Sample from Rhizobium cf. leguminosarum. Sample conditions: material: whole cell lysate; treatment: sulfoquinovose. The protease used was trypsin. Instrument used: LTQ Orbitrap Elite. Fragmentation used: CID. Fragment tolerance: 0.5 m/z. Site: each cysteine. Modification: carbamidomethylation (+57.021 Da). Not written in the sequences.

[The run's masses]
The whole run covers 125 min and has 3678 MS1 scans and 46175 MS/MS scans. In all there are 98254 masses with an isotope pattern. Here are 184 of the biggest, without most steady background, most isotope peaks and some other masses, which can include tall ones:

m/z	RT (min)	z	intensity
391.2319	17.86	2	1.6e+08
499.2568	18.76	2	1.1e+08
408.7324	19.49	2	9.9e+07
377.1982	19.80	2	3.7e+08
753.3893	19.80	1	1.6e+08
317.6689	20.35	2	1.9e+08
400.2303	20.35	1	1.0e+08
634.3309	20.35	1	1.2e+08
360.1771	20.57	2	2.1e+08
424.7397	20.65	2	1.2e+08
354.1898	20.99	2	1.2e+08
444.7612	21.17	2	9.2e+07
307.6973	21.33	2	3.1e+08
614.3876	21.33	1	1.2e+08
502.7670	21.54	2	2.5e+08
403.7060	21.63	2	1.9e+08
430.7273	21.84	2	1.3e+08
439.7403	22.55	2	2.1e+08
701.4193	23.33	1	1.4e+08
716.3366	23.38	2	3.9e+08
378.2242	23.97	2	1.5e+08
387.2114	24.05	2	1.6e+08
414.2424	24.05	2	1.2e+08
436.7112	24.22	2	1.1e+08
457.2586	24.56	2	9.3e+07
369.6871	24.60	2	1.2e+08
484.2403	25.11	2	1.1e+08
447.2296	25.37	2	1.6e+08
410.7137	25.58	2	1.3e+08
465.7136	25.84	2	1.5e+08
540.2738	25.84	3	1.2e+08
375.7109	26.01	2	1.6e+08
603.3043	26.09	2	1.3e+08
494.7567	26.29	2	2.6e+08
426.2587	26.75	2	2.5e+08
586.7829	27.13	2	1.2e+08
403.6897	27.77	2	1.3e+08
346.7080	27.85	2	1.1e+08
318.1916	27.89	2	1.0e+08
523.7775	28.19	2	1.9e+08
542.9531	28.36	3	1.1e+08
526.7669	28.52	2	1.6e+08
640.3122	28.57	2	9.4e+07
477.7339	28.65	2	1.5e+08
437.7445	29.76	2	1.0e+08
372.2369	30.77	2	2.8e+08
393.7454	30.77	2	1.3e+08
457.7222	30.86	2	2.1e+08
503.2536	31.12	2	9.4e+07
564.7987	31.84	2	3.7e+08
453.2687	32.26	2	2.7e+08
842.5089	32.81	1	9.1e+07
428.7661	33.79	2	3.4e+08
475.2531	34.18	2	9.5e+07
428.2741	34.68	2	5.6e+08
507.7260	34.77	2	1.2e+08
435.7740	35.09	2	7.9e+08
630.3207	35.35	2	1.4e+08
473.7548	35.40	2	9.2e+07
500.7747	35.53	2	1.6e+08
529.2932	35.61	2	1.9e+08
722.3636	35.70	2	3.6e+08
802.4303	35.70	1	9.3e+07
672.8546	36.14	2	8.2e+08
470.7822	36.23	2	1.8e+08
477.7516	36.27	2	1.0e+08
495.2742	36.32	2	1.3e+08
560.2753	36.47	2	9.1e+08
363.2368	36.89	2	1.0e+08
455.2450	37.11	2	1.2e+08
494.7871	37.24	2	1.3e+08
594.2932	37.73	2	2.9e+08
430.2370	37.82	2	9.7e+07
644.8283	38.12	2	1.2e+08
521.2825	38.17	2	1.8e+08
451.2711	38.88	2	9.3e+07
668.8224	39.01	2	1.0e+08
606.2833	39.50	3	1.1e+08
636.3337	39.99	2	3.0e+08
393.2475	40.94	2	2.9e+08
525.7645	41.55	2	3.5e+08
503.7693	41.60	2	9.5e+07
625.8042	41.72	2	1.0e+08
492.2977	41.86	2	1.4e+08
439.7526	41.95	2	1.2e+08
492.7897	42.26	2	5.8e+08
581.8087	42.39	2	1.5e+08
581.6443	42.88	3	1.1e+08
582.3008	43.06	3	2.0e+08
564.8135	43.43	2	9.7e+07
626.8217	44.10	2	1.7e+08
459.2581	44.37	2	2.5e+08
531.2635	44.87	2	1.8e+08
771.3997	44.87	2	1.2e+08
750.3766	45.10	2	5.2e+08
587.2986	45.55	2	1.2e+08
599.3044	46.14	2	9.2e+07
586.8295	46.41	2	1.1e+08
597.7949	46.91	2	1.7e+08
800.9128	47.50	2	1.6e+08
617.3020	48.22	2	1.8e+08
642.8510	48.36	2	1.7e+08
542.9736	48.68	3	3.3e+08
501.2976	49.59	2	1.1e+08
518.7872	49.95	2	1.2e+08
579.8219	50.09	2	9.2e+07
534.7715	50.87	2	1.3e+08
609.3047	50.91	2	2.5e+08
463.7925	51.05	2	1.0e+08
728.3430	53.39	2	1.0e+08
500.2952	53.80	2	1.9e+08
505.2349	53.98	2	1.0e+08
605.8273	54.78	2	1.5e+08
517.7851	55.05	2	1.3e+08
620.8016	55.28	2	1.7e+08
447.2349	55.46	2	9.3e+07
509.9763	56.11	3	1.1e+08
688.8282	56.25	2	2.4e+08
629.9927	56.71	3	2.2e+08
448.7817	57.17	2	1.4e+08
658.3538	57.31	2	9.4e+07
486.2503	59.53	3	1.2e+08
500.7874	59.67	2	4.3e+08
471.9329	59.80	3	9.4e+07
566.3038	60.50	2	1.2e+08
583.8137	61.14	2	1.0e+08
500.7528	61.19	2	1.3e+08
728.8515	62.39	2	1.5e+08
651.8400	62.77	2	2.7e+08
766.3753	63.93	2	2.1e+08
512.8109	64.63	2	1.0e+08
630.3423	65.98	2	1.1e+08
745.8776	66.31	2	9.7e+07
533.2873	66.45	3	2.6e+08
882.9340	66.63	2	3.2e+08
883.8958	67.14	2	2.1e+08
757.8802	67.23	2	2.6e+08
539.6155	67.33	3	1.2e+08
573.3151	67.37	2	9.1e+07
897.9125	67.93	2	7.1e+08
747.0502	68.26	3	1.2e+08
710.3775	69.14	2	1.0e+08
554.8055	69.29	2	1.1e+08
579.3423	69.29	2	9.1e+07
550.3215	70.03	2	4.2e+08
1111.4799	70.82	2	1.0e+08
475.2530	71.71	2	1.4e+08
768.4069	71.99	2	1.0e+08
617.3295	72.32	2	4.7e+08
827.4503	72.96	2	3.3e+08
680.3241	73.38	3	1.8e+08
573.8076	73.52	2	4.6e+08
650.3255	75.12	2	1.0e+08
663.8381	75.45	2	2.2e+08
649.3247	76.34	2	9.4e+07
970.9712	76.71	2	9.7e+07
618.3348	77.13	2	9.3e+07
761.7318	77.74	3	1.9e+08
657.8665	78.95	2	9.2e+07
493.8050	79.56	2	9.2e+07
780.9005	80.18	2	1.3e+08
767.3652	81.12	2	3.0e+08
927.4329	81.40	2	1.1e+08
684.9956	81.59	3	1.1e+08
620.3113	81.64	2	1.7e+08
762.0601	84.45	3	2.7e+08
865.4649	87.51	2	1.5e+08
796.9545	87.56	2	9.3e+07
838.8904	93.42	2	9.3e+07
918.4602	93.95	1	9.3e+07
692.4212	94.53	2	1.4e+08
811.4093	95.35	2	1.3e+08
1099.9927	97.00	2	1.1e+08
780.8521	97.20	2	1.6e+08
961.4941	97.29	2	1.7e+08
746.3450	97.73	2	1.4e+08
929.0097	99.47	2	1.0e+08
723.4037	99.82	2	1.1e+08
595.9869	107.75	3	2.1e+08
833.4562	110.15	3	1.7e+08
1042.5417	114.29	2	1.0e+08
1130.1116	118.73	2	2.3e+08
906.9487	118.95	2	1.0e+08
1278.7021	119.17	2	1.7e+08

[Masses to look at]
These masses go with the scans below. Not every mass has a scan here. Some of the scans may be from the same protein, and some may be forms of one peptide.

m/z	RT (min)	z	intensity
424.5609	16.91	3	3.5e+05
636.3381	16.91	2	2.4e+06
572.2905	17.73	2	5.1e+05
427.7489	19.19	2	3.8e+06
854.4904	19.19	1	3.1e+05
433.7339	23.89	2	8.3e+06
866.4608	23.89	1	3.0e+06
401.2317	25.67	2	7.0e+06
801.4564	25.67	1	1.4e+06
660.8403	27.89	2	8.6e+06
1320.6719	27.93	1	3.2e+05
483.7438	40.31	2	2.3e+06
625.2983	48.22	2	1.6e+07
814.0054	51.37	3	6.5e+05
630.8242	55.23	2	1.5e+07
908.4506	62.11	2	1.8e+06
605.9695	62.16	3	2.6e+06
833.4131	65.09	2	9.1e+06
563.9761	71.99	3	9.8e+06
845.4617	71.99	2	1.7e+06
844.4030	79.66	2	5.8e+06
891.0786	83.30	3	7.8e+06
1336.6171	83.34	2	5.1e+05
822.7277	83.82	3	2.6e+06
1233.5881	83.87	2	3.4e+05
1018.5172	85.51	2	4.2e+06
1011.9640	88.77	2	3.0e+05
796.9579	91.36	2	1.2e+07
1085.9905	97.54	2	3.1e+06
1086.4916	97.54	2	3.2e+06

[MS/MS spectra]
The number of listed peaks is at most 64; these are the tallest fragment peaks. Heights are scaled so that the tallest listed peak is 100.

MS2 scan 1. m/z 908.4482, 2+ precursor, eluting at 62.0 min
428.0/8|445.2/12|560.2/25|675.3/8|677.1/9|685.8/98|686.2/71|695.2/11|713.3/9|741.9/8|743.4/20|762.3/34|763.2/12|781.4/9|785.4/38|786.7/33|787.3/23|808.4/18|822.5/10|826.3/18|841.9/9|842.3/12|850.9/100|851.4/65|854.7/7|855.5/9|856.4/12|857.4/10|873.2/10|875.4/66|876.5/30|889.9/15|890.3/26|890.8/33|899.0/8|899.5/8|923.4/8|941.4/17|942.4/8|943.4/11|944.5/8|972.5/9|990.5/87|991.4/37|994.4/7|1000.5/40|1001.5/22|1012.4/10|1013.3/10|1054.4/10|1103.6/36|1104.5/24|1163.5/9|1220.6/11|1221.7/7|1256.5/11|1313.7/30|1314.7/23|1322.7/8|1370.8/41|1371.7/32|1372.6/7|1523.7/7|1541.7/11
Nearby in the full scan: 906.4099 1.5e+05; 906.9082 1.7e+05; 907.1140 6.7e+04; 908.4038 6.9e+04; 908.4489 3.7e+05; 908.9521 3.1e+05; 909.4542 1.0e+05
Putative IDs: {"DGASDGPLLDLSDDAVKK": "very high, 99%"}
Annotated peaks:
428.0  b_5-18
445.2  y_4
560.2  y_5
675.3  y_6
685.8  y_13^2
695.2  b_8-18
713.3  b_8
743.4  y_14^2
762.3  y_7
763.2  y_7 iso1
786.7  y_15^2
808.4  b_9-18
822.5  y_16^2
826.3  b_9
850.9  y_17^2
875.4  y_8
876.5  y_8 iso1
899.5  parent-18^2
923.4  b_10-18
941.4  b_10
942.4  b_10 iso1
972.5  y_9-18
990.5  y_9
991.4  y_9 iso1
1054.4  b_11
1103.6  y_10
1104.5  y_10 iso1
1256.5  b_13
1313.7  y_12
1314.7  y_12 iso1
1370.8  y_13
1371.7  y_13 iso1
1523.7  b_16-18
1541.7  b_16

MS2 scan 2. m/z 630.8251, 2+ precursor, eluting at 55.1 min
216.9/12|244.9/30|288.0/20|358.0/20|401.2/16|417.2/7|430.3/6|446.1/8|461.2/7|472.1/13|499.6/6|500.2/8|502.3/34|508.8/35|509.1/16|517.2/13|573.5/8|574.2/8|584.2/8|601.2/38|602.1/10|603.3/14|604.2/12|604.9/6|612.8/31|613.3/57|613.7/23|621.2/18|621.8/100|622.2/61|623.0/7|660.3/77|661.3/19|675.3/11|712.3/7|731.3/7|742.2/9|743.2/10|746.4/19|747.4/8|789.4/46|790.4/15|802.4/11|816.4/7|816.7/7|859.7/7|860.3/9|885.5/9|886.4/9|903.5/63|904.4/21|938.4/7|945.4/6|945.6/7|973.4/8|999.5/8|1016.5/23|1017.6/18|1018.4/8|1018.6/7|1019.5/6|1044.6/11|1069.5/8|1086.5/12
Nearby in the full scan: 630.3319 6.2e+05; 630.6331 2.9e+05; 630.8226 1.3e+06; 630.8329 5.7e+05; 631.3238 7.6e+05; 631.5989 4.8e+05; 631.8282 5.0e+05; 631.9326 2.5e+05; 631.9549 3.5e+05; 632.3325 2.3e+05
Putative IDs: {"DELNEGTTLLR": "very high, 99%"}
Annotated peaks:
244.9  b_2
288.0  y_2
358.0  b_3
401.2  y_3
472.1  b_4
502.3  y_4
508.8  y_9^2
584.2  b_5-17
601.2  b_5
602.1  b_5 iso1
603.3  y_5
621.8  parent-18^2
660.3  y_6
661.3  y_6 iso1
731.3  a_7
742.2  b_7-17
789.4  y_7
790.4  y_7 iso1
860.3  b_8
885.5  y_8-18
903.5  y_8
904.4  y_8 iso1
945.4  a_9
973.4  b_9
999.5  y_9-17
1016.5  y_9
1017.6  y_9 iso1
1069.5  b_10-17
1086.5  b_10

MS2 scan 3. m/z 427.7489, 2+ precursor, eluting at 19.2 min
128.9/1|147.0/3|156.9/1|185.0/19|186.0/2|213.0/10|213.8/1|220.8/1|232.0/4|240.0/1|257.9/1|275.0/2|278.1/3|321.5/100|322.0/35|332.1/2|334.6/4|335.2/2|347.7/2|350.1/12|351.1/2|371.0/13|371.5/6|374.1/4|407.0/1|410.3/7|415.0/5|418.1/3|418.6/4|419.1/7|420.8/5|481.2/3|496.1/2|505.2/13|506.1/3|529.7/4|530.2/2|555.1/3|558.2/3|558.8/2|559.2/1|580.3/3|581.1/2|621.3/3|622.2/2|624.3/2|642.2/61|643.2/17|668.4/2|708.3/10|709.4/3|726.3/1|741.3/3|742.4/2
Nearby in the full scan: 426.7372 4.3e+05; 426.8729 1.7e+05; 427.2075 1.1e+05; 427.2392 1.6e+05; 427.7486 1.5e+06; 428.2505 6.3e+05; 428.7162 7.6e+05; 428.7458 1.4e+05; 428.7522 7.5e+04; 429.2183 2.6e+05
Putative IDs: {"IVHMVQK": "very high, 99%"}
Annotated peaks:
147.0  y_1
185.0  a_2
213.0  b_2
321.5  y_5^2
350.1  b_3
351.1  b_3 iso1
371.0  y_6^2
374.1  y_3
481.2  b_4
505.2  y_4
506.1  y_4 iso1
580.3  b_5
624.3  y_5-18
642.2  y_5
643.2  y_5 iso1
708.3  b_6
709.4  b_6 iso1
741.3  y_6

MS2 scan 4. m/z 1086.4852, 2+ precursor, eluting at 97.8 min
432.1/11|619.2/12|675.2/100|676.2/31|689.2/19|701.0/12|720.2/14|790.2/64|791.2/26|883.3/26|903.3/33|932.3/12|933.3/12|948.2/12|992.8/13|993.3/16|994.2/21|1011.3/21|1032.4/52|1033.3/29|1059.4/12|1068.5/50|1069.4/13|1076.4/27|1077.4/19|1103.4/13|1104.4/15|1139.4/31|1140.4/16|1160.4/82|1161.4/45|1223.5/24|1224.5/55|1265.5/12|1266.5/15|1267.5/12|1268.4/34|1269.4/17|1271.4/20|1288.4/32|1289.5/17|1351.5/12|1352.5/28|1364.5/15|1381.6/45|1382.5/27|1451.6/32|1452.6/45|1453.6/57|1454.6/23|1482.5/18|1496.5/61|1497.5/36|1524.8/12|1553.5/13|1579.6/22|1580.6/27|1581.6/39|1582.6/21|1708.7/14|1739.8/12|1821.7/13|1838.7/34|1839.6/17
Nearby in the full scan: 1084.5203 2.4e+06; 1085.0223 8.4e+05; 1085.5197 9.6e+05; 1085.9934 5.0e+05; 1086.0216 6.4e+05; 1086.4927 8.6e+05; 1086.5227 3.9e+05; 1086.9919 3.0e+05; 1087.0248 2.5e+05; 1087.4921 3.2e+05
Putative IDs: {"DSFLEQYQGAELDPNWMK isolated at M+1": "moderate, 75%"}
Annotated peaks:
675.2  y_5
676.2  y_5 iso1
720.2  b_6
790.2  y_6
791.2  y_6 iso1
883.3  b_7
903.3  y_7
993.3  b_8-18
994.2  b_8-17
1011.3  b_8
1032.4  y_8
1033.3  y_8 iso1
1103.4  y_9
1139.4  b_10
1140.4  b_10 iso1
1160.4  y_10
1161.4  y_10 iso1
1268.4  b_11
1269.4  b_11 iso1
1271.4  y_11-17
1288.4  y_11
1289.5  y_11 iso1
1364.5  b_12-17
1381.6  b_12
1382.5  b_12 iso1
1451.6  y_12
1496.5  b_13
1497.5  b_13 iso1
1579.6  y_13
1708.7  y_14
1821.7  y_15

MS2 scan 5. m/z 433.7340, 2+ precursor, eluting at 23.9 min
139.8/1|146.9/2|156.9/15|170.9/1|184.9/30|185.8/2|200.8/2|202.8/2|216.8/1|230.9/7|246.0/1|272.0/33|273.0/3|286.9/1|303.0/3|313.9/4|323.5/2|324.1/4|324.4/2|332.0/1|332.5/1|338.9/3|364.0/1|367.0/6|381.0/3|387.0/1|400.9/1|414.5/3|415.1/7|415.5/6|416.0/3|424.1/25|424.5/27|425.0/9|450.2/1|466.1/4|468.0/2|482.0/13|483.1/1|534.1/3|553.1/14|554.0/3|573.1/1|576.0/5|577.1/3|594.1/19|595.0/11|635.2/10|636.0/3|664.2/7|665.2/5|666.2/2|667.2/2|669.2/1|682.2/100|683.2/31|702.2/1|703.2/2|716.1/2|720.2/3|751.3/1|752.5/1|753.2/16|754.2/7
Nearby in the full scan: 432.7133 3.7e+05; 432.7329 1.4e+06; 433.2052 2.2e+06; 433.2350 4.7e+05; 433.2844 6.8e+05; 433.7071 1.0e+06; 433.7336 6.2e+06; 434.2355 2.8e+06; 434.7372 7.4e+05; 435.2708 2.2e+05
Putative IDs: {"LAESYGVK": "high, 95%"}
Annotated peaks:
146.9  y_1
156.9  a_2
184.9  b_2
303.0  y_3
313.9  b_3
424.5  parent-18^2
466.1  y_4
553.1  y_5
554.0  y_5 iso1
664.2  y_6-18
682.2  y_6
683.2  y_6 iso1
720.2  b_7
753.2  y_7
754.2  y_7 iso1

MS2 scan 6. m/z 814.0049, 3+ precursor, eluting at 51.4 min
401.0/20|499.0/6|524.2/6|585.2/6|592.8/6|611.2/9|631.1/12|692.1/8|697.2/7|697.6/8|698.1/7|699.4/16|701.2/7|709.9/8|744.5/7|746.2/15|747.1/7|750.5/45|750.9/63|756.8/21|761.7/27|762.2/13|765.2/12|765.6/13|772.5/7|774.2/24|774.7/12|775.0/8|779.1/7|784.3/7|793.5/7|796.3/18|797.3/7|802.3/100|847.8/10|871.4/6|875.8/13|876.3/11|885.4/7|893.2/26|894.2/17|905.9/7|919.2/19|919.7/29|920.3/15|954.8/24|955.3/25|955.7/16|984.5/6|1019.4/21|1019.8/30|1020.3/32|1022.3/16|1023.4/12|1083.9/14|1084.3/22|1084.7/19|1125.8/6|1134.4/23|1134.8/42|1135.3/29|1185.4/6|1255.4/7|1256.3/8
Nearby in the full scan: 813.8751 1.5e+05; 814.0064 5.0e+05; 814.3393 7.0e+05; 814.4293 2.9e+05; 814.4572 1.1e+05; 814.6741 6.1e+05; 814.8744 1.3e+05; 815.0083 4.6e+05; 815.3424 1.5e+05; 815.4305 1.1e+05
Putative IDs: {"ATTEEASEVEHAYEFDDDPER": "very high, 99%"}
Annotated peaks:
401.0  y_3
499.0  y_4-17
524.2  b_10^2
585.2  b_6-18
592.8  b_11^2
631.1  y_5
697.6  y_11^2
709.9  b_13^2
746.2  y_6
747.1  y_6 iso1
756.8  y_19^3
761.7  y_12^2
765.2  b_14-18^2
774.2  b_14^2
847.8  b_15^2
875.8  y_14^2
893.2  y_7
894.2  y_7 iso1
919.7  y_15^2
955.3  y_16^2
1019.8  y_17^2
1020.3  b_18^2
1022.3  y_8
1023.4  y_8 iso1
1084.3  y_18^2
1134.8  y_19^2
1185.4  y_9
1255.4  b_12
1256.3  y_10

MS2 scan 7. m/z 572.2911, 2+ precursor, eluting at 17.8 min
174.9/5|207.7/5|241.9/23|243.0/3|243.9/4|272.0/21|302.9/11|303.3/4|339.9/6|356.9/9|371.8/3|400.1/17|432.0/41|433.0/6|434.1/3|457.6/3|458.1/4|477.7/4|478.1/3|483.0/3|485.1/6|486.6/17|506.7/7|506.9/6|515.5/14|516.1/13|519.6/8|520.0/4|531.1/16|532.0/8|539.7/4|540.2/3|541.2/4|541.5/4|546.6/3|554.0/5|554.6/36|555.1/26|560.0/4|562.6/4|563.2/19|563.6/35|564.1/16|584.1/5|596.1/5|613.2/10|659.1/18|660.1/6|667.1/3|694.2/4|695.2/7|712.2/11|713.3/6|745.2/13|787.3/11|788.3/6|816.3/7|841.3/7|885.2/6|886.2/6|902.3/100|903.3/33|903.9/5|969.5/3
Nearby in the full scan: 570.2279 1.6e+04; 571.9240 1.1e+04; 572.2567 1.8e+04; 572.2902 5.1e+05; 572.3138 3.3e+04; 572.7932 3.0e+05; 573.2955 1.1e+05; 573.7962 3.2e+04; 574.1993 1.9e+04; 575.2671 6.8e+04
Putative IDs: {"LQDQQVEQR": "very high, 99%"}
Annotated peaks:
174.9  y_1
241.9  b_2
302.9  y_2
339.9  b_3-17
356.9  b_3
432.0  y_3
433.0  y_3 iso1
485.1  b_4
515.5  y_8^2
531.1  y_4
563.6  parent-18^2
596.1  b_5-17
613.2  b_5
659.1  y_5
660.1  y_5 iso1
694.2  b_6-18
695.2  b_6-17
712.2  b_6
713.3  b_6 iso1
787.3  y_6
788.3  y_6 iso1
841.3  b_7
885.2  y_7-17
902.3  y_7
903.3  y_7 iso1

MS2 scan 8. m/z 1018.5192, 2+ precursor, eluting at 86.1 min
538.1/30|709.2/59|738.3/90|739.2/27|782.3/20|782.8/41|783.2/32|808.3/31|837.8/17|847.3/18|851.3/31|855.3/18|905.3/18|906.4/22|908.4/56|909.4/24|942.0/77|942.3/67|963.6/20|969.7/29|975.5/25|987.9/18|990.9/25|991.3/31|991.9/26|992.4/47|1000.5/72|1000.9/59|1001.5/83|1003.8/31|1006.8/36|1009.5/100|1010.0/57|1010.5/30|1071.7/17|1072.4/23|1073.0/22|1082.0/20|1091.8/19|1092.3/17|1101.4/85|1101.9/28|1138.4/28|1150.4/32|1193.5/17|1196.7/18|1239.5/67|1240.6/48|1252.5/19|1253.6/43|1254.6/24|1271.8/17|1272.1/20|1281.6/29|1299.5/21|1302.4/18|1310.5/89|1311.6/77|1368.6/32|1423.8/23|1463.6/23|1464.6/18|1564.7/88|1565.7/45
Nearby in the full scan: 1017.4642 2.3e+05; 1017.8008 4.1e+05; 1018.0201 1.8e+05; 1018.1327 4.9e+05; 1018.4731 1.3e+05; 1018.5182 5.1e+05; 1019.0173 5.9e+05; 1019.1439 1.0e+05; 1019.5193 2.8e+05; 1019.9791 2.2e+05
Putative IDs: {"QEIQNLATETGISISEFR": "very high, 99%"}
Annotated peaks:
538.1  y_4
738.3  y_6
739.2  y_6 iso1
851.3  y_7
908.4  y_8
909.4  y_8 iso1
1138.4  y_10
1239.5  y_11
1240.6  y_11 iso1
1281.6  b_12-17
1310.5  y_12
1311.6  y_12 iso1
1423.8  y_13

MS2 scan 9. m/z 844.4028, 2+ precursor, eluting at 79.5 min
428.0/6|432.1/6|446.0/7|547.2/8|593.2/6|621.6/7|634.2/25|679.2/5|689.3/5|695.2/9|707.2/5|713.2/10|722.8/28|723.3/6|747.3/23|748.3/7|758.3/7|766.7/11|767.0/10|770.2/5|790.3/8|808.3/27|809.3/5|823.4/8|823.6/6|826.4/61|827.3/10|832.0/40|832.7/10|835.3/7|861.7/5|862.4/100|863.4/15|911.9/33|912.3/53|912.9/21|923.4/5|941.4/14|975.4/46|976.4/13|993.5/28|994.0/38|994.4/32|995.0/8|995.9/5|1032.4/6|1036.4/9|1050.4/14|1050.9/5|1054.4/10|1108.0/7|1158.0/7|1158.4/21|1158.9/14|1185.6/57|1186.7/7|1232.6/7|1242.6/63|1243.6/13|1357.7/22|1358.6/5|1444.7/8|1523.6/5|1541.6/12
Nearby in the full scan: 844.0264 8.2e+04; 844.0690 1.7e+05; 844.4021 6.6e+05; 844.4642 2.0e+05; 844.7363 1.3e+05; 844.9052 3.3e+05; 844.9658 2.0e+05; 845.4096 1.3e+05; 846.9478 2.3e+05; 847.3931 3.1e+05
Relative to scan 1, this peptide measures about 128.09 Da lighter. Shared peaks include that scan's b_8, b_9, b_10, b_11 and b_16. Moved by the same mass: scan 1's y_5 to 432.1 (y_4 here), y_6 to 547.2 (y_5 here), y_7 to 634.2 (y_6 here), y_8 to 747.3 (y_7 here), y_9 to 862.4 (y_8 here).
Putative IDs: {"DGASDGPLLDLSDDAVK": "very high, 99%"}
Annotated peaks:
428.0  b_5-18
432.1  y_4
446.0  b_5
547.2  y_5
593.2  y_11^2
634.2  y_6
679.2  y_13^2
695.2  b_8-18
713.2  b_8
722.8  y_14^2
747.3  y_7
748.3  y_7 iso1
758.3  y_15^2
808.3  b_9-18
809.3  b_9-18 iso1
826.4  b_9
827.3  b_9 iso1
835.3  parent-18^2
862.4  y_8
863.4  y_8 iso1
923.4  b_10-18
941.4  b_10
975.4  y_9
976.4  y_9 iso1
1036.4  b_11-18
1054.4  b_11
1185.6  y_11
1186.7  y_11 iso1
1242.6  y_12
1243.6  y_12 iso1
1357.7  y_13
1358.6  y_13 iso1
1444.7  y_14
1523.6  b_16-18
1541.6  b_16

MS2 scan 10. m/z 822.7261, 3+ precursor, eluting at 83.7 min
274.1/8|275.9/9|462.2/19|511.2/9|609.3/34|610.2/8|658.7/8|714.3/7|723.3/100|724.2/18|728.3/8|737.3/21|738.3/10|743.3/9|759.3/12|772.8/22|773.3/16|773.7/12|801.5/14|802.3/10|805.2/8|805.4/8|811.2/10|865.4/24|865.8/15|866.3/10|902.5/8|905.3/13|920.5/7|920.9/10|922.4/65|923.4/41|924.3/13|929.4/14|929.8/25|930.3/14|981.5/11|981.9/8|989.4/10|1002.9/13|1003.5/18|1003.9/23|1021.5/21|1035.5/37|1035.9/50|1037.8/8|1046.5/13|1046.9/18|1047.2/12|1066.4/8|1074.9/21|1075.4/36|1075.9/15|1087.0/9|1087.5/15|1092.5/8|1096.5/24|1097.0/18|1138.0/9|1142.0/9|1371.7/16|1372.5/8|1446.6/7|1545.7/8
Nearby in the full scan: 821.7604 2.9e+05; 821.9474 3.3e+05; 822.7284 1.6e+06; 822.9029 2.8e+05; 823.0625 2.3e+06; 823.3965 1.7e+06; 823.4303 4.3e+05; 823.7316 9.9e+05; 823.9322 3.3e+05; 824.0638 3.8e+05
Putative IDs: {"FGIGMNTDHTLEEVGQQFSVTR": "very high, 99%"}
Annotated peaks:
462.2  y_4
511.2  y_9^2
609.3  y_5
610.2  y_5 iso1
658.7  b_12^2
714.3  b_13-18^2
723.3  b_13^2
737.3  y_6
738.3  y_6 iso1
772.8  b_14^2
801.5  b_15^2
865.4  y_7
865.8  b_16^2
905.3  y_8-17
920.5  b_17-18^2
922.4  y_8
923.4  y_8 iso1
929.8  b_17^2
981.5  y_17^2
1002.9  b_18^2
1021.5  y_9
1046.5  y_18^2 or b_19^2
1075.4  y_19^2
1087.0  b_20-18^2
1096.5  b_20^2
1138.0  b_21-17^2 or b_21-18^2

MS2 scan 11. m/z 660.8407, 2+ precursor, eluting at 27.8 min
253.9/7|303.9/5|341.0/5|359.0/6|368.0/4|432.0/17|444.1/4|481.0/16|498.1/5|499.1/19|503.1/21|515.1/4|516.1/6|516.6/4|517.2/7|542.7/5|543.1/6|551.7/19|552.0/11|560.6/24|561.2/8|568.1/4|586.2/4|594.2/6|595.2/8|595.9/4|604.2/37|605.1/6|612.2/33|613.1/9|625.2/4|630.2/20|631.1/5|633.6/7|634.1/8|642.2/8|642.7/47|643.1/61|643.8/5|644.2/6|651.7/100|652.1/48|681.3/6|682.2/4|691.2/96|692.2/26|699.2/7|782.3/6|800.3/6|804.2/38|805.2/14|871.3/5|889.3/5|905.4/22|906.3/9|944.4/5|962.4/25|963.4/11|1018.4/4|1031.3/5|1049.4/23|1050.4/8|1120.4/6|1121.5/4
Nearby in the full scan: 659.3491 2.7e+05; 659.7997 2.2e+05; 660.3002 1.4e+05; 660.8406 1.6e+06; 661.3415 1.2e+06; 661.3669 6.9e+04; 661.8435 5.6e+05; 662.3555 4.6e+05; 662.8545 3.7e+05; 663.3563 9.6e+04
Putative IDs: {"LSASGTLSTAQER": "very high, 99%"}
Annotated peaks:
341.0  b_4-18
359.0  b_4
432.0  y_3
499.1  b_6-18
503.1  y_4
517.2  b_6
551.7  y_11-18^2
560.6  y_11^2
586.2  y_5-18
595.2  y_12-18^2
604.2  y_5
605.1  y_5 iso1
612.2  b_7-18
613.1  b_7-18 iso1
630.2  b_7
631.1  b_7 iso1
651.7  parent-18^2
691.2  y_6
692.2  y_6 iso1
699.2  b_8-18
800.3  b_9-18
804.2  y_7
805.2  y_7 iso1
871.3  b_10-18
889.3  b_10
905.4  y_8
906.3  y_8 iso1
944.4  y_9-18
962.4  y_9
963.4  y_9 iso1
1031.3  y_10-18
1049.4  y_10
1050.4  y_10 iso1
1120.4  y_11
1121.5  y_11 iso1

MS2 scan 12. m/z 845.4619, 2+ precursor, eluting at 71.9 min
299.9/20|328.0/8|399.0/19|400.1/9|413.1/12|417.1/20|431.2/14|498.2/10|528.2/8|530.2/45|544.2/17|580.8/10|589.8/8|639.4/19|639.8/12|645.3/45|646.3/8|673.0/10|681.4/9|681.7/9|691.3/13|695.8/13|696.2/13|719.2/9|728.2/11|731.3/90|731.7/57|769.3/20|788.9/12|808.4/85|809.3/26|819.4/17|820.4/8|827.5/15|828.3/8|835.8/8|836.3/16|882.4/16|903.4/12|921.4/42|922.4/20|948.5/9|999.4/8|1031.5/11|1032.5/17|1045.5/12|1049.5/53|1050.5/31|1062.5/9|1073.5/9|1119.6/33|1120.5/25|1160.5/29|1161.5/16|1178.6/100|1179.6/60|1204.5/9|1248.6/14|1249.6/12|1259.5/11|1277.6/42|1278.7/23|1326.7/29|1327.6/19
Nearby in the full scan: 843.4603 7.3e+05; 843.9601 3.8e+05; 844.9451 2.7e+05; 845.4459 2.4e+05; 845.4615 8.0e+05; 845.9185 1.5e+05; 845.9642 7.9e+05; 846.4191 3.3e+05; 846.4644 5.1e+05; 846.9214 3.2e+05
Putative IDs: {"IDALVEQLYDINKR": "very high, 99%"}
Annotated peaks:
413.1  b_4
417.1  y_3
530.2  y_4
589.8  y_9^2
639.4  y_10^2
645.3  y_5
646.3  y_5 iso1
695.8  y_11^2
731.3  y_12^2
769.3  b_7
788.9  y_13^2
808.4  y_6
809.3  y_6 iso1
836.3  parent-18^2
882.4  b_8
921.4  y_7
922.4  y_7 iso1
1031.5  y_8-18
1032.5  y_8-17
1045.5  b_9
1049.5  y_8
1050.5  y_8 iso1
1160.5  b_10
1178.6  y_9
1179.6  y_9 iso1
1277.6  y_10
1278.7  y_10 iso1

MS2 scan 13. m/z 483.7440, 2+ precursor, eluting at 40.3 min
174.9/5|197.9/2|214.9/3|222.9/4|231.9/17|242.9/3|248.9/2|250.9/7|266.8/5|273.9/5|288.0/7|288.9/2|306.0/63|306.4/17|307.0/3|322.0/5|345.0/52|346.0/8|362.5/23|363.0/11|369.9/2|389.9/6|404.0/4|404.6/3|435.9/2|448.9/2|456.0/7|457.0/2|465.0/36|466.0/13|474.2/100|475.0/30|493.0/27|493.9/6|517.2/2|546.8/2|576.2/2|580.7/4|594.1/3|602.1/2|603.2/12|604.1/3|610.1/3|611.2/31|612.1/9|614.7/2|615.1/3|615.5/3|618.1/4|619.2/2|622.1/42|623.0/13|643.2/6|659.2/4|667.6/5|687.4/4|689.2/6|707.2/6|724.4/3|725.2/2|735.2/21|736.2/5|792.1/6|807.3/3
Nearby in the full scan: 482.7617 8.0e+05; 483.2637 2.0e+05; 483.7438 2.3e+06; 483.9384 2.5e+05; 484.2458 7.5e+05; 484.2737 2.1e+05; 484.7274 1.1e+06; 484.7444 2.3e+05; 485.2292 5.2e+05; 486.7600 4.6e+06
Putative IDs: {"(pyro)-QMLHEIGR": "very high, 99%"}
Annotated peaks:
174.9  y_1
231.9  y_2
242.9  b_2
306.0  y_5^2
345.0  y_3
362.5  y_6^2
456.0  y_4-18
474.2  y_4
475.0  y_4 iso1
493.0  b_4
493.9  b_4 iso1
611.2  y_5
612.1  y_5 iso1
622.1  b_5
623.0  b_5 iso1
735.2  b_6
736.2  b_6 iso1
792.1  b_7

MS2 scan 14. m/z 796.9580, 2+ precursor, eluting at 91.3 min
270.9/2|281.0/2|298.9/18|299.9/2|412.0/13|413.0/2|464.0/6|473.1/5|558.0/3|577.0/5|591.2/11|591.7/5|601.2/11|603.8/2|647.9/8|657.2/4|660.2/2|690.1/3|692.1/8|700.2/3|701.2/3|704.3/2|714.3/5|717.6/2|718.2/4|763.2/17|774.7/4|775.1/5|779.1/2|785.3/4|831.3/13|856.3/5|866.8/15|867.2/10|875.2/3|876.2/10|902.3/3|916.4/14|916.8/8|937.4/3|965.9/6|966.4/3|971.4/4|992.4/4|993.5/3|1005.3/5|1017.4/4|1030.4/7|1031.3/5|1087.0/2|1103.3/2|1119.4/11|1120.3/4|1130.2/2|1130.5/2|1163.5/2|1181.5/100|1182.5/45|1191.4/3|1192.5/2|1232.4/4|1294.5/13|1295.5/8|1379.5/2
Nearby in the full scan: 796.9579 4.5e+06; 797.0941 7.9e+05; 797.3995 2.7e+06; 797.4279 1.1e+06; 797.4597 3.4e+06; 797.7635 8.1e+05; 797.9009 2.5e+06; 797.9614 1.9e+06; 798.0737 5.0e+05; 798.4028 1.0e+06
Putative IDs: {"NALLPIDAAIQANLR": "very high, 99%"}
Annotated peaks:
281.0  b_3-18
298.9  b_3
412.0  b_4
413.0  b_4 iso1
473.1  y_4
591.2  y_11^2
601.2  y_5
647.9  y_12^2
704.3  y_13^2
714.3  y_6
785.3  y_7
856.3  y_8
971.4  y_9
992.4  b_10
993.5  b_10 iso1
1181.5  y_11
1182.5  y_11 iso1
1191.4  b_12
1192.5  b_12 iso1
1294.5  y_12
1295.5  y_12 iso1

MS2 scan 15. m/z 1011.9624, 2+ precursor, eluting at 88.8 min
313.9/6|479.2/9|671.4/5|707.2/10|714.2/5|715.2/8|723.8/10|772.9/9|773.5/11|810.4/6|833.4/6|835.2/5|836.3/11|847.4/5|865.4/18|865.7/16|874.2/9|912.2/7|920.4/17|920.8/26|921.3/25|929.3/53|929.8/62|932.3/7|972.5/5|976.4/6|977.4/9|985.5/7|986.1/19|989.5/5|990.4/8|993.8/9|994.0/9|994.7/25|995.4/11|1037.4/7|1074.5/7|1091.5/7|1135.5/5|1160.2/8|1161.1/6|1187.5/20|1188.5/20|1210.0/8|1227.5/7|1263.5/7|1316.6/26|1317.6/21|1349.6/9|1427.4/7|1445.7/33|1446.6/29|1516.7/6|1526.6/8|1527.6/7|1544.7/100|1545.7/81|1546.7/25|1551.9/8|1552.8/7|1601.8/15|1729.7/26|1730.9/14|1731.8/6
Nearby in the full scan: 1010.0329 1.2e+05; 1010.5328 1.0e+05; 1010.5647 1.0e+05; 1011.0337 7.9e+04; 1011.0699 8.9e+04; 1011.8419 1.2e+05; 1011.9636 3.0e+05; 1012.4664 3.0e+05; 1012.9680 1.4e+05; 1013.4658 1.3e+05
Compared with scan 10, the neutral mass is about 443.25 Da lighter. Recurring here: scan 10's b_14^2 and b_16^2. Moved by the same mass: that scan's y_8 to 479.2 (y_4 here).
Putative IDs: {"FGIGMNTDHTLEEVGQQF": "very high, 99%"}
Annotated peaks:
479.2  y_4
707.2  y_6
772.9  b_14^2
836.3  y_7 or b_8
865.4  b_16^2
929.3  b_17^2 or y_17-18^2
932.3  y_8-17
1074.5  b_10
1187.5  y_10 or b_11
1316.6  b_12
1317.6  b_12 iso1
1445.7  b_13
1446.6  b_13 iso1
1516.7  a_14
1526.6  b_14-18
1544.7  b_14
1545.7  b_14 iso1
1601.8  b_15
1729.7  b_16
1730.9  b_16 iso1

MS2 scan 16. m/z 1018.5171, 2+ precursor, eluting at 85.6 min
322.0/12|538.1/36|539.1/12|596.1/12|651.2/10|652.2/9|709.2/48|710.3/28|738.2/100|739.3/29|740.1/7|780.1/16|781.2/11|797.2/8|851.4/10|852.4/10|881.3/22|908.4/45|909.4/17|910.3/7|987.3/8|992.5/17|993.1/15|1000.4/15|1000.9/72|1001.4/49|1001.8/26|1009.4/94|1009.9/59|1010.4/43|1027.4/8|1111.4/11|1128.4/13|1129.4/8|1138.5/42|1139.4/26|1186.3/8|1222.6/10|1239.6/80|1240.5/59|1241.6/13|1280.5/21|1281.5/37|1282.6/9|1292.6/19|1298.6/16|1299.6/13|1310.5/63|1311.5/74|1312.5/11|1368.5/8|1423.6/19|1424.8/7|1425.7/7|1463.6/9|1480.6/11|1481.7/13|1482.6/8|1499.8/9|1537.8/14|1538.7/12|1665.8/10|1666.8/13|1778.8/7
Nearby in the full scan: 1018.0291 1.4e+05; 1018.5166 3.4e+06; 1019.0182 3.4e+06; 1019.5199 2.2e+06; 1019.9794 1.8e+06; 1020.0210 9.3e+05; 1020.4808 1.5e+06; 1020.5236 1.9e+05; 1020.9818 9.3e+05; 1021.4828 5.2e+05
The same precursor as scan 8. Recurring here: that scan's y_4, y_6, y_7, y_8, y_10, y_11, y_12 and y_13.
Putative IDs: {"QEIQNLATETGISISEFR": "very high, 99%"}
Annotated peaks:
322.0  y_2
538.1  y_4
539.1  y_4 iso1
596.1  b_5-17
651.2  y_5
709.2  b_6-17
710.3  b_6-17 iso1
738.2  y_6
739.3  y_6 iso1
797.2  b_7
851.4  y_7
881.3  b_8-17
908.4  y_8
909.4  y_8 iso1
992.5  y_9-17
1027.4  b_9
1111.4  b_10-17
1128.4  b_10
1129.4  b_10 iso1
1138.5  y_10
1139.4  y_10 iso1
1222.6  y_11-17
1239.6  y_11
1240.5  y_11 iso1
1280.5  b_12-18
1281.5  b_12-17
1282.6  b_12-17 iso1
1292.6  y_12-18
1298.6  b_12
1299.6  b_12 iso1
1310.5  y_12
1368.5  b_13-17
1423.6  y_13
1424.8  y_13 iso1
1480.6  b_14-18
1481.7  b_14-17
1482.6  b_14-17 iso1
1537.8  y_14
1538.7  y_14 iso1
1665.8  y_15
1778.8  y_16

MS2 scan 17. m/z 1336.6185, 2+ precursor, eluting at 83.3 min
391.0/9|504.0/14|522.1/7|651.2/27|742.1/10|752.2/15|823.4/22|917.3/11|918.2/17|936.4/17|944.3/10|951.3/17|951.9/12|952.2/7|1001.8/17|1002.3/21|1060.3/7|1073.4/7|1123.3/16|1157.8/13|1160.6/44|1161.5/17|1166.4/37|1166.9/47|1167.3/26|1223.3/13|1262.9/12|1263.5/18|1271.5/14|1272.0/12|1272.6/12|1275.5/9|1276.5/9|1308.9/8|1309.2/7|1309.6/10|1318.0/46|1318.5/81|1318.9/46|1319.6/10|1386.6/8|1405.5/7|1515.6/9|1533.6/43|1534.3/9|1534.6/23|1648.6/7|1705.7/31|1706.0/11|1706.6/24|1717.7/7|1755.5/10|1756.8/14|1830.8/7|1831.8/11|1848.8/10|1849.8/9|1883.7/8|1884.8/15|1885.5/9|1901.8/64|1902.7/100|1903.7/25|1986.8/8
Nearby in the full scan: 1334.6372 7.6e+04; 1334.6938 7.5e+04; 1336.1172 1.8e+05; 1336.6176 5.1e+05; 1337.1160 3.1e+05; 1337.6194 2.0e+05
Putative IDs: {"EPISLETPVGDEEDSHLGDFIEDK isolated at M+1": "very high, 99%"}
Annotated peaks:
391.0  y_3
522.1  b_5-18
651.2  y_5 or b_6-18
752.2  b_7-18
823.4  y_7
936.4  y_8
951.3  y_17^2
1001.8  y_18^2 or b_19-18^2
1073.4  y_9
1160.6  y_10
1161.5  y_10 iso1
1166.9  y_21^2
1223.3  y_22^2
1271.5  y_23^2
1275.5  y_11
1386.6  y_12-18
1515.6  y_13-18
1533.6  y_13
1648.6  y_14
1705.7  y_15
1717.7  b_16-18
1830.8  b_17-18
1848.8  b_17
1849.8  b_17 iso1
1883.7  y_17-18
1884.8  y_17-17
1901.8  y_17

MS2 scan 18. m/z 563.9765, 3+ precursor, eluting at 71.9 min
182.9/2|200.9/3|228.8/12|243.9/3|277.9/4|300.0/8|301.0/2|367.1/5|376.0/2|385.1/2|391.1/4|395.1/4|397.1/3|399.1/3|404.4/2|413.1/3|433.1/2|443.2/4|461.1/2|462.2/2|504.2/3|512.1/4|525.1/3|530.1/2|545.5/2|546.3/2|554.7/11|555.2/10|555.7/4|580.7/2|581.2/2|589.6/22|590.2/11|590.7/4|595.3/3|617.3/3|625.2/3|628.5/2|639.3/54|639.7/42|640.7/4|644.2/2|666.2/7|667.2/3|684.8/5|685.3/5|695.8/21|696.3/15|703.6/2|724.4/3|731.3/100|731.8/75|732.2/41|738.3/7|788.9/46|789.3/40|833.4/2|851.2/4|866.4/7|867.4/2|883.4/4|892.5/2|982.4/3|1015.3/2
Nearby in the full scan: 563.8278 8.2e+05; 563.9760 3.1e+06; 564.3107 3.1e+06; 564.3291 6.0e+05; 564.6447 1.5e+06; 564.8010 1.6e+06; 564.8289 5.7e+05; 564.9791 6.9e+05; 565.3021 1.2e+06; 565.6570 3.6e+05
The same neutral mass as scan 12, at another charge and at about the same time. Recurring here: scan 12's y_9^2, y_10^2, y_11^2, y_12^2 and y_13^2.
Putative IDs: {"IDALVEQLYDINKR": "very high, 99%"}
Annotated peaks:
228.8  b_2
589.6  y_9^2
639.3  y_10^2
695.8  y_11^2
731.3  y_12^2
788.9  y_13^2

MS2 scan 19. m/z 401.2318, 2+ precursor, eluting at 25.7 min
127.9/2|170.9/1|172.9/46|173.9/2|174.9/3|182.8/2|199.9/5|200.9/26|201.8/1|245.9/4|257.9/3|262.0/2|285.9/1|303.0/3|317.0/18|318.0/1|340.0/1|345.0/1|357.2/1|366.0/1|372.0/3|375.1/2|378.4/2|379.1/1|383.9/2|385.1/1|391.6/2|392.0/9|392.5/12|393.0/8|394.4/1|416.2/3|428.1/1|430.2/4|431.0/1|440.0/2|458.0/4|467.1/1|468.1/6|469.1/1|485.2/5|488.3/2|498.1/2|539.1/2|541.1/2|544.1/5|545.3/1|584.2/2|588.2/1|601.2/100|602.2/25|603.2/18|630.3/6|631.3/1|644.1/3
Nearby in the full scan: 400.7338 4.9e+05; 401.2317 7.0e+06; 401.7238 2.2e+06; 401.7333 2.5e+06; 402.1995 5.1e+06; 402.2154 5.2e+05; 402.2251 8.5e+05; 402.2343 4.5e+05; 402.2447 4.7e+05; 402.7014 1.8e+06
Putative IDs: {"SIGNLAAR": "very high, 99%"}
Annotated peaks:
172.9  a_2
174.9  y_1
200.9  b_2
245.9  y_2
257.9  b_3
317.0  y_3
372.0  b_4
392.0  parent-18^2
430.2  y_4
431.0  y_4 iso1
468.1  b_5-17
469.1  b_5-17 iso1
485.2  b_5
544.1  y_5
545.3  y_5 iso1
601.2  y_6
602.2  y_6 iso1

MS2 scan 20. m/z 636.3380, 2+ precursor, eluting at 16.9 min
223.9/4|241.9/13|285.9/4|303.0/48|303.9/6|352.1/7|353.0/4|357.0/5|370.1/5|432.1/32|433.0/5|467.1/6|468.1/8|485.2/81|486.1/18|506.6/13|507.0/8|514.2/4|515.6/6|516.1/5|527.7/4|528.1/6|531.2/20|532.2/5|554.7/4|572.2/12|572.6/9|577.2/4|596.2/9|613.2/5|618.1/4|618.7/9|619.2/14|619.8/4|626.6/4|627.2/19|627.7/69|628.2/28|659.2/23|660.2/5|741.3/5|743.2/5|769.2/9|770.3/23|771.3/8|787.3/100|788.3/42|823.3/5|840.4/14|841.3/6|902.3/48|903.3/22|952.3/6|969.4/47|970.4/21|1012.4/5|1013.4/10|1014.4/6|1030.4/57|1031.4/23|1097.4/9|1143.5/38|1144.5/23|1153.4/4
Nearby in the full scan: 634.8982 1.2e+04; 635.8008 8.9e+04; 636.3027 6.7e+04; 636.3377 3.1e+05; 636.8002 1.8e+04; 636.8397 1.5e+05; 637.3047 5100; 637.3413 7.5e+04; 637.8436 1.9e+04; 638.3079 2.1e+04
Against scan 7, this peptide measures about 128.09 Da heavier. Recurring here: that scan's y_2, y_3, y_4, y_5, y_6, y_7 and y_8^2. Shifted by that mass: scan 7's b_2 to 370.1 (b_3 here), b_3 to 485.2 (b_4 here), b_4 to 613.2 (b_5 here), b_5 to 741.3 (b_6 here), b_6 to 840.4 (b_7 here).
Putative IDs: {"KLQDQQVEQR": "very high, 99%"}
Annotated peaks:
241.9  b_2
303.0  y_2
352.1  b_3-18
370.1  b_3
432.1  y_3
433.0  y_3 iso1
467.1  b_4-18
468.1  b_4-17
485.2  b_4
486.1  b_4 iso1
506.6  y_8-18^2
514.2  y_4-17
515.6  y_8^2
531.2  y_4
532.2  y_4 iso1
572.2  y_9^2
596.2  b_5-17
613.2  b_5
627.2  parent-18^2
628.2  parent-17^2
659.2  y_5
660.2  y_5 iso1
741.3  b_6
769.2  y_6-18
770.3  y_6-17
771.3  y_6-17 iso1
787.3  y_6
788.3  y_6 iso1
823.3  b_7-17
840.4  b_7
841.3  b_7 iso1
902.3  y_7
903.3  y_7 iso1
952.3  b_8-17
969.4  b_8
970.4  b_8 iso1
1012.4  y_8-18
1013.4  y_8-17
1014.4  y_8-17 iso1
1030.4  y_8
1031.4  y_8 iso1
1097.4  b_9
1143.5  y_9
1144.5  y_9 iso1

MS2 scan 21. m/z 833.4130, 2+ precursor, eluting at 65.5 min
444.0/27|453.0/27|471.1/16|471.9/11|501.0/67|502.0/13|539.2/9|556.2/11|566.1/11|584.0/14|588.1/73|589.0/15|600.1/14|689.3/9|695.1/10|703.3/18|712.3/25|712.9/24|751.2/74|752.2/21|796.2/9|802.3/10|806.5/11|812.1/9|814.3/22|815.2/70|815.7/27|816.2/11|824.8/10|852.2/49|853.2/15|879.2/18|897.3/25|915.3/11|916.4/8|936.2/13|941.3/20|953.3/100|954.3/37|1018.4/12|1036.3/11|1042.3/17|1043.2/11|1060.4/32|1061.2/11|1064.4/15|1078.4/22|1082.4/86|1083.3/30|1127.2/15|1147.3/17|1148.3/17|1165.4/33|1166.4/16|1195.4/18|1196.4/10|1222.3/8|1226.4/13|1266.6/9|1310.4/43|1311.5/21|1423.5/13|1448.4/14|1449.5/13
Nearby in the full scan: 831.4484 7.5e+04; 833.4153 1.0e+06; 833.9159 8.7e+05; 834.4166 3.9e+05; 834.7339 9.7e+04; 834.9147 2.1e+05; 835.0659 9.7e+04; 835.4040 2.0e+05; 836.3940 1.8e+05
Putative IDs: {"EIIDLETTYSGPEAK": "very high, 99%"}
Annotated peaks:
444.0  y_4
453.0  b_4-18
471.1  b_4
501.0  y_5
502.0  y_5 iso1
556.2  a_5
566.1  b_5-18
588.1  y_6
589.0  y_6 iso1
695.1  b_6-18
712.3  y_13^2
751.2  y_7
752.2  y_7 iso1
796.2  b_7-18
814.3  b_7
852.2  y_8
853.2  y_8 iso1
897.3  b_8-18
915.3  b_8
936.2  y_9-17
953.3  y_9
954.3  y_9 iso1
1060.4  b_9-18
1061.2  b_9-18 iso1
1064.4  y_10-18
1078.4  b_9
1082.4  y_10
1083.3  y_10 iso1
1147.3  b_10-18
1165.4  b_10
1166.4  b_10 iso1
1195.4  y_11
1196.4  y_11 iso1
1222.3  b_11
1310.4  y_12
1311.5  y_12 iso1
1423.5  y_13
1448.4  b_13
1449.5  b_13 iso1

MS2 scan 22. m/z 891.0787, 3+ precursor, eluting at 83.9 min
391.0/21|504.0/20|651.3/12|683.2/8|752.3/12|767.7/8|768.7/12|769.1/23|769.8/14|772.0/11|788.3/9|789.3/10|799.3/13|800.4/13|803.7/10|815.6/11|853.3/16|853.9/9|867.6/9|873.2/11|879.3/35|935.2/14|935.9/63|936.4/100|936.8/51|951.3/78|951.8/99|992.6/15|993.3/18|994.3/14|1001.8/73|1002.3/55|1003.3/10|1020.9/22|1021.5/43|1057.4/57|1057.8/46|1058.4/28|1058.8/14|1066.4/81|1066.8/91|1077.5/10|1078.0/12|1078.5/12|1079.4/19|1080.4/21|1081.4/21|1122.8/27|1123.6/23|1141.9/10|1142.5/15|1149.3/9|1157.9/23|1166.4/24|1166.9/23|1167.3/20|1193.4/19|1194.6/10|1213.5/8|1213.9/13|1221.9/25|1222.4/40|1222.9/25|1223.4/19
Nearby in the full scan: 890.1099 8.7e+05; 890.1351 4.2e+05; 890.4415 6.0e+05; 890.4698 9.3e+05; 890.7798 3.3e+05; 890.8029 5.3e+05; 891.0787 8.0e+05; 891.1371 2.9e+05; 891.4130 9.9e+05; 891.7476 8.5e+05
Putative IDs: {"EPISLETPVGDEEDSHLGDFIEDK": "very high, 99%"}
Annotated peaks:
391.0  y_3
651.3  y_5
767.7  y_13^2
853.3  y_15^2
936.4  y_8
951.8  y_17^2
1001.8  y_18^2
1066.8  y_19^2
1166.9  y_21^2

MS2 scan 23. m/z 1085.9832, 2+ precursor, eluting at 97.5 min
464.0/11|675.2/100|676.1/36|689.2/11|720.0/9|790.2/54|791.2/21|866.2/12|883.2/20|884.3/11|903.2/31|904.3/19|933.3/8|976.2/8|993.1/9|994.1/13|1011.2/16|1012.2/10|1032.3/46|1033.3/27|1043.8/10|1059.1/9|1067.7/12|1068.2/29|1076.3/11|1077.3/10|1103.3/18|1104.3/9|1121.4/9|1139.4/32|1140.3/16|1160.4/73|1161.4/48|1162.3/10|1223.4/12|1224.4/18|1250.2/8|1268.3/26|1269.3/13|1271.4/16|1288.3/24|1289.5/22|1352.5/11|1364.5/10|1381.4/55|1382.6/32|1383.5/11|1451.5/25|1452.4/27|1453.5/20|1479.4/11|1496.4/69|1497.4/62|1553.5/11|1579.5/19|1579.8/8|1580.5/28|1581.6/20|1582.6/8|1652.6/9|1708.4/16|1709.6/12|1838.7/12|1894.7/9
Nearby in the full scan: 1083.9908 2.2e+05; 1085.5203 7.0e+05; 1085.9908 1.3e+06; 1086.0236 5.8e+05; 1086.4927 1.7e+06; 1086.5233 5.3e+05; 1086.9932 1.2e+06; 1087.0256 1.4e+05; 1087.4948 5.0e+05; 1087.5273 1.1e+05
Putative IDs: {"DSFLEQYQGAELDPNWMK": "high, 90%"}
Annotated peaks:
464.0  y_3
675.2  y_5
676.1  y_5 iso1
790.2  y_6
791.2  y_6 iso1
866.2  b_7-17
883.2  b_7
884.3  b_7 iso1
903.2  y_7
904.3  y_7 iso1
1011.2  b_8
1012.2  b_8 iso1
1032.3  y_8
1033.3  y_8 iso1
1068.2  b_9
1103.3  y_9
1104.3  y_9 iso1
1121.4  b_10-18
1139.4  b_10
1140.3  b_10 iso1
1160.4  y_10
1161.4  y_10 iso1
1268.3  b_11
1269.3  b_11 iso1
1271.4  y_11-17
1288.3  y_11
1289.5  y_11 iso1
1364.5  b_12-17
1381.4  b_12
1382.6  b_12 iso1
1451.5  y_12
1452.4  y_12 iso1
1479.4  b_13-17
1496.4  b_13
1497.4  b_13 iso1
1579.5  y_13

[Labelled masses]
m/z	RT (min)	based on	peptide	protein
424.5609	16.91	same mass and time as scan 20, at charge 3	KLQDQQVEQR	rpoD
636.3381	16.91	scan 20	KLQDQQVEQR	rpoD
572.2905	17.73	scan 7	LQDQQVEQR	rpoD
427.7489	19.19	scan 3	IVHMVQK	rpoD
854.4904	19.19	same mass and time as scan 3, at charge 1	IVHMVQK	rpoD
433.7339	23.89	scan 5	LAESYGVK	rpoD
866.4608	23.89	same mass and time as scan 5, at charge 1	LAESYGVK	rpoD
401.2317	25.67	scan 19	SIGNLAAR	rpoD
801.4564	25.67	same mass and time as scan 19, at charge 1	SIGNLAAR	rpoD
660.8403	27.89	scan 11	LSASGTLSTAQER	rpoD
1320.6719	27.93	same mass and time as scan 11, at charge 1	LSASGTLSTAQER	rpoD
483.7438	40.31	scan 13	(pyro)-QMLHEIGR	rpoD
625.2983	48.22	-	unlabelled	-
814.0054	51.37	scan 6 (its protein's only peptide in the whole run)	ATTEEASEVEHAYEFDDDPER	Uncharacterized protein (A0A2K9Z881) (rests on one peptide)
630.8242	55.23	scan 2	DELNEGTTLLR	rpoD
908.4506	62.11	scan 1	DGASDGPLLDLSDDAVKK	rpoD
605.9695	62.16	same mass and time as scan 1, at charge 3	DGASDGPLLDLSDDAVKK	rpoD
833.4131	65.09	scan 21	EIIDLETTYSGPEAK	rpoD
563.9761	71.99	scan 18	IDALVEQLYDINKR	rpoD
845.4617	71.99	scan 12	IDALVEQLYDINKR	rpoD
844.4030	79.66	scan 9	DGASDGPLLDLSDDAVK	rpoD
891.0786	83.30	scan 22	EPISLETPVGDEEDSHLGDFIEDK	rpoD
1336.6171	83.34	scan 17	EPISLETPVGDEEDSHLGDFIEDK isolated at M+1	rpoD
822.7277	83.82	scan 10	FGIGMNTDHTLEEVGQQFSVTR	rpoD
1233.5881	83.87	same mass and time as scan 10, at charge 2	FGIGMNTDHTLEEVGQQFSVTR	rpoD
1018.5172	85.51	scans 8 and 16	QEIQNLATETGISISEFR	rpoD
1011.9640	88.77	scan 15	FGIGMNTDHTLEEVGQQF	rpoD
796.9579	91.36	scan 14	NALLPIDAAIQANLR	rpoD
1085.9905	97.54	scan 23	DSFLEQYQGAELDPNWMK	rpoD
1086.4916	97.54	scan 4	DSFLEQYQGAELDPNWMK isolated at M+1 (uncertain)	rpoD, if the peptide is right

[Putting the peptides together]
- Scans 1, 2, 3, 5, 7, 8, 9, 10, 11, 12, 13, 14, 15, 16, 17, 18, 19, 20, 21, 22 and 23: 18 peptides of RNA polymerase sigma factor RpoD (rpoD, A0A154IPM5, Rhizobium leguminosarum). These scans cover residues 16-33, 183-208, 293-315, 338-351, 362-369, 371-396, 414-431, 433-439, 541-548, 575-613 and 635-656 of its 685 residues. Scan 4 may belong here too.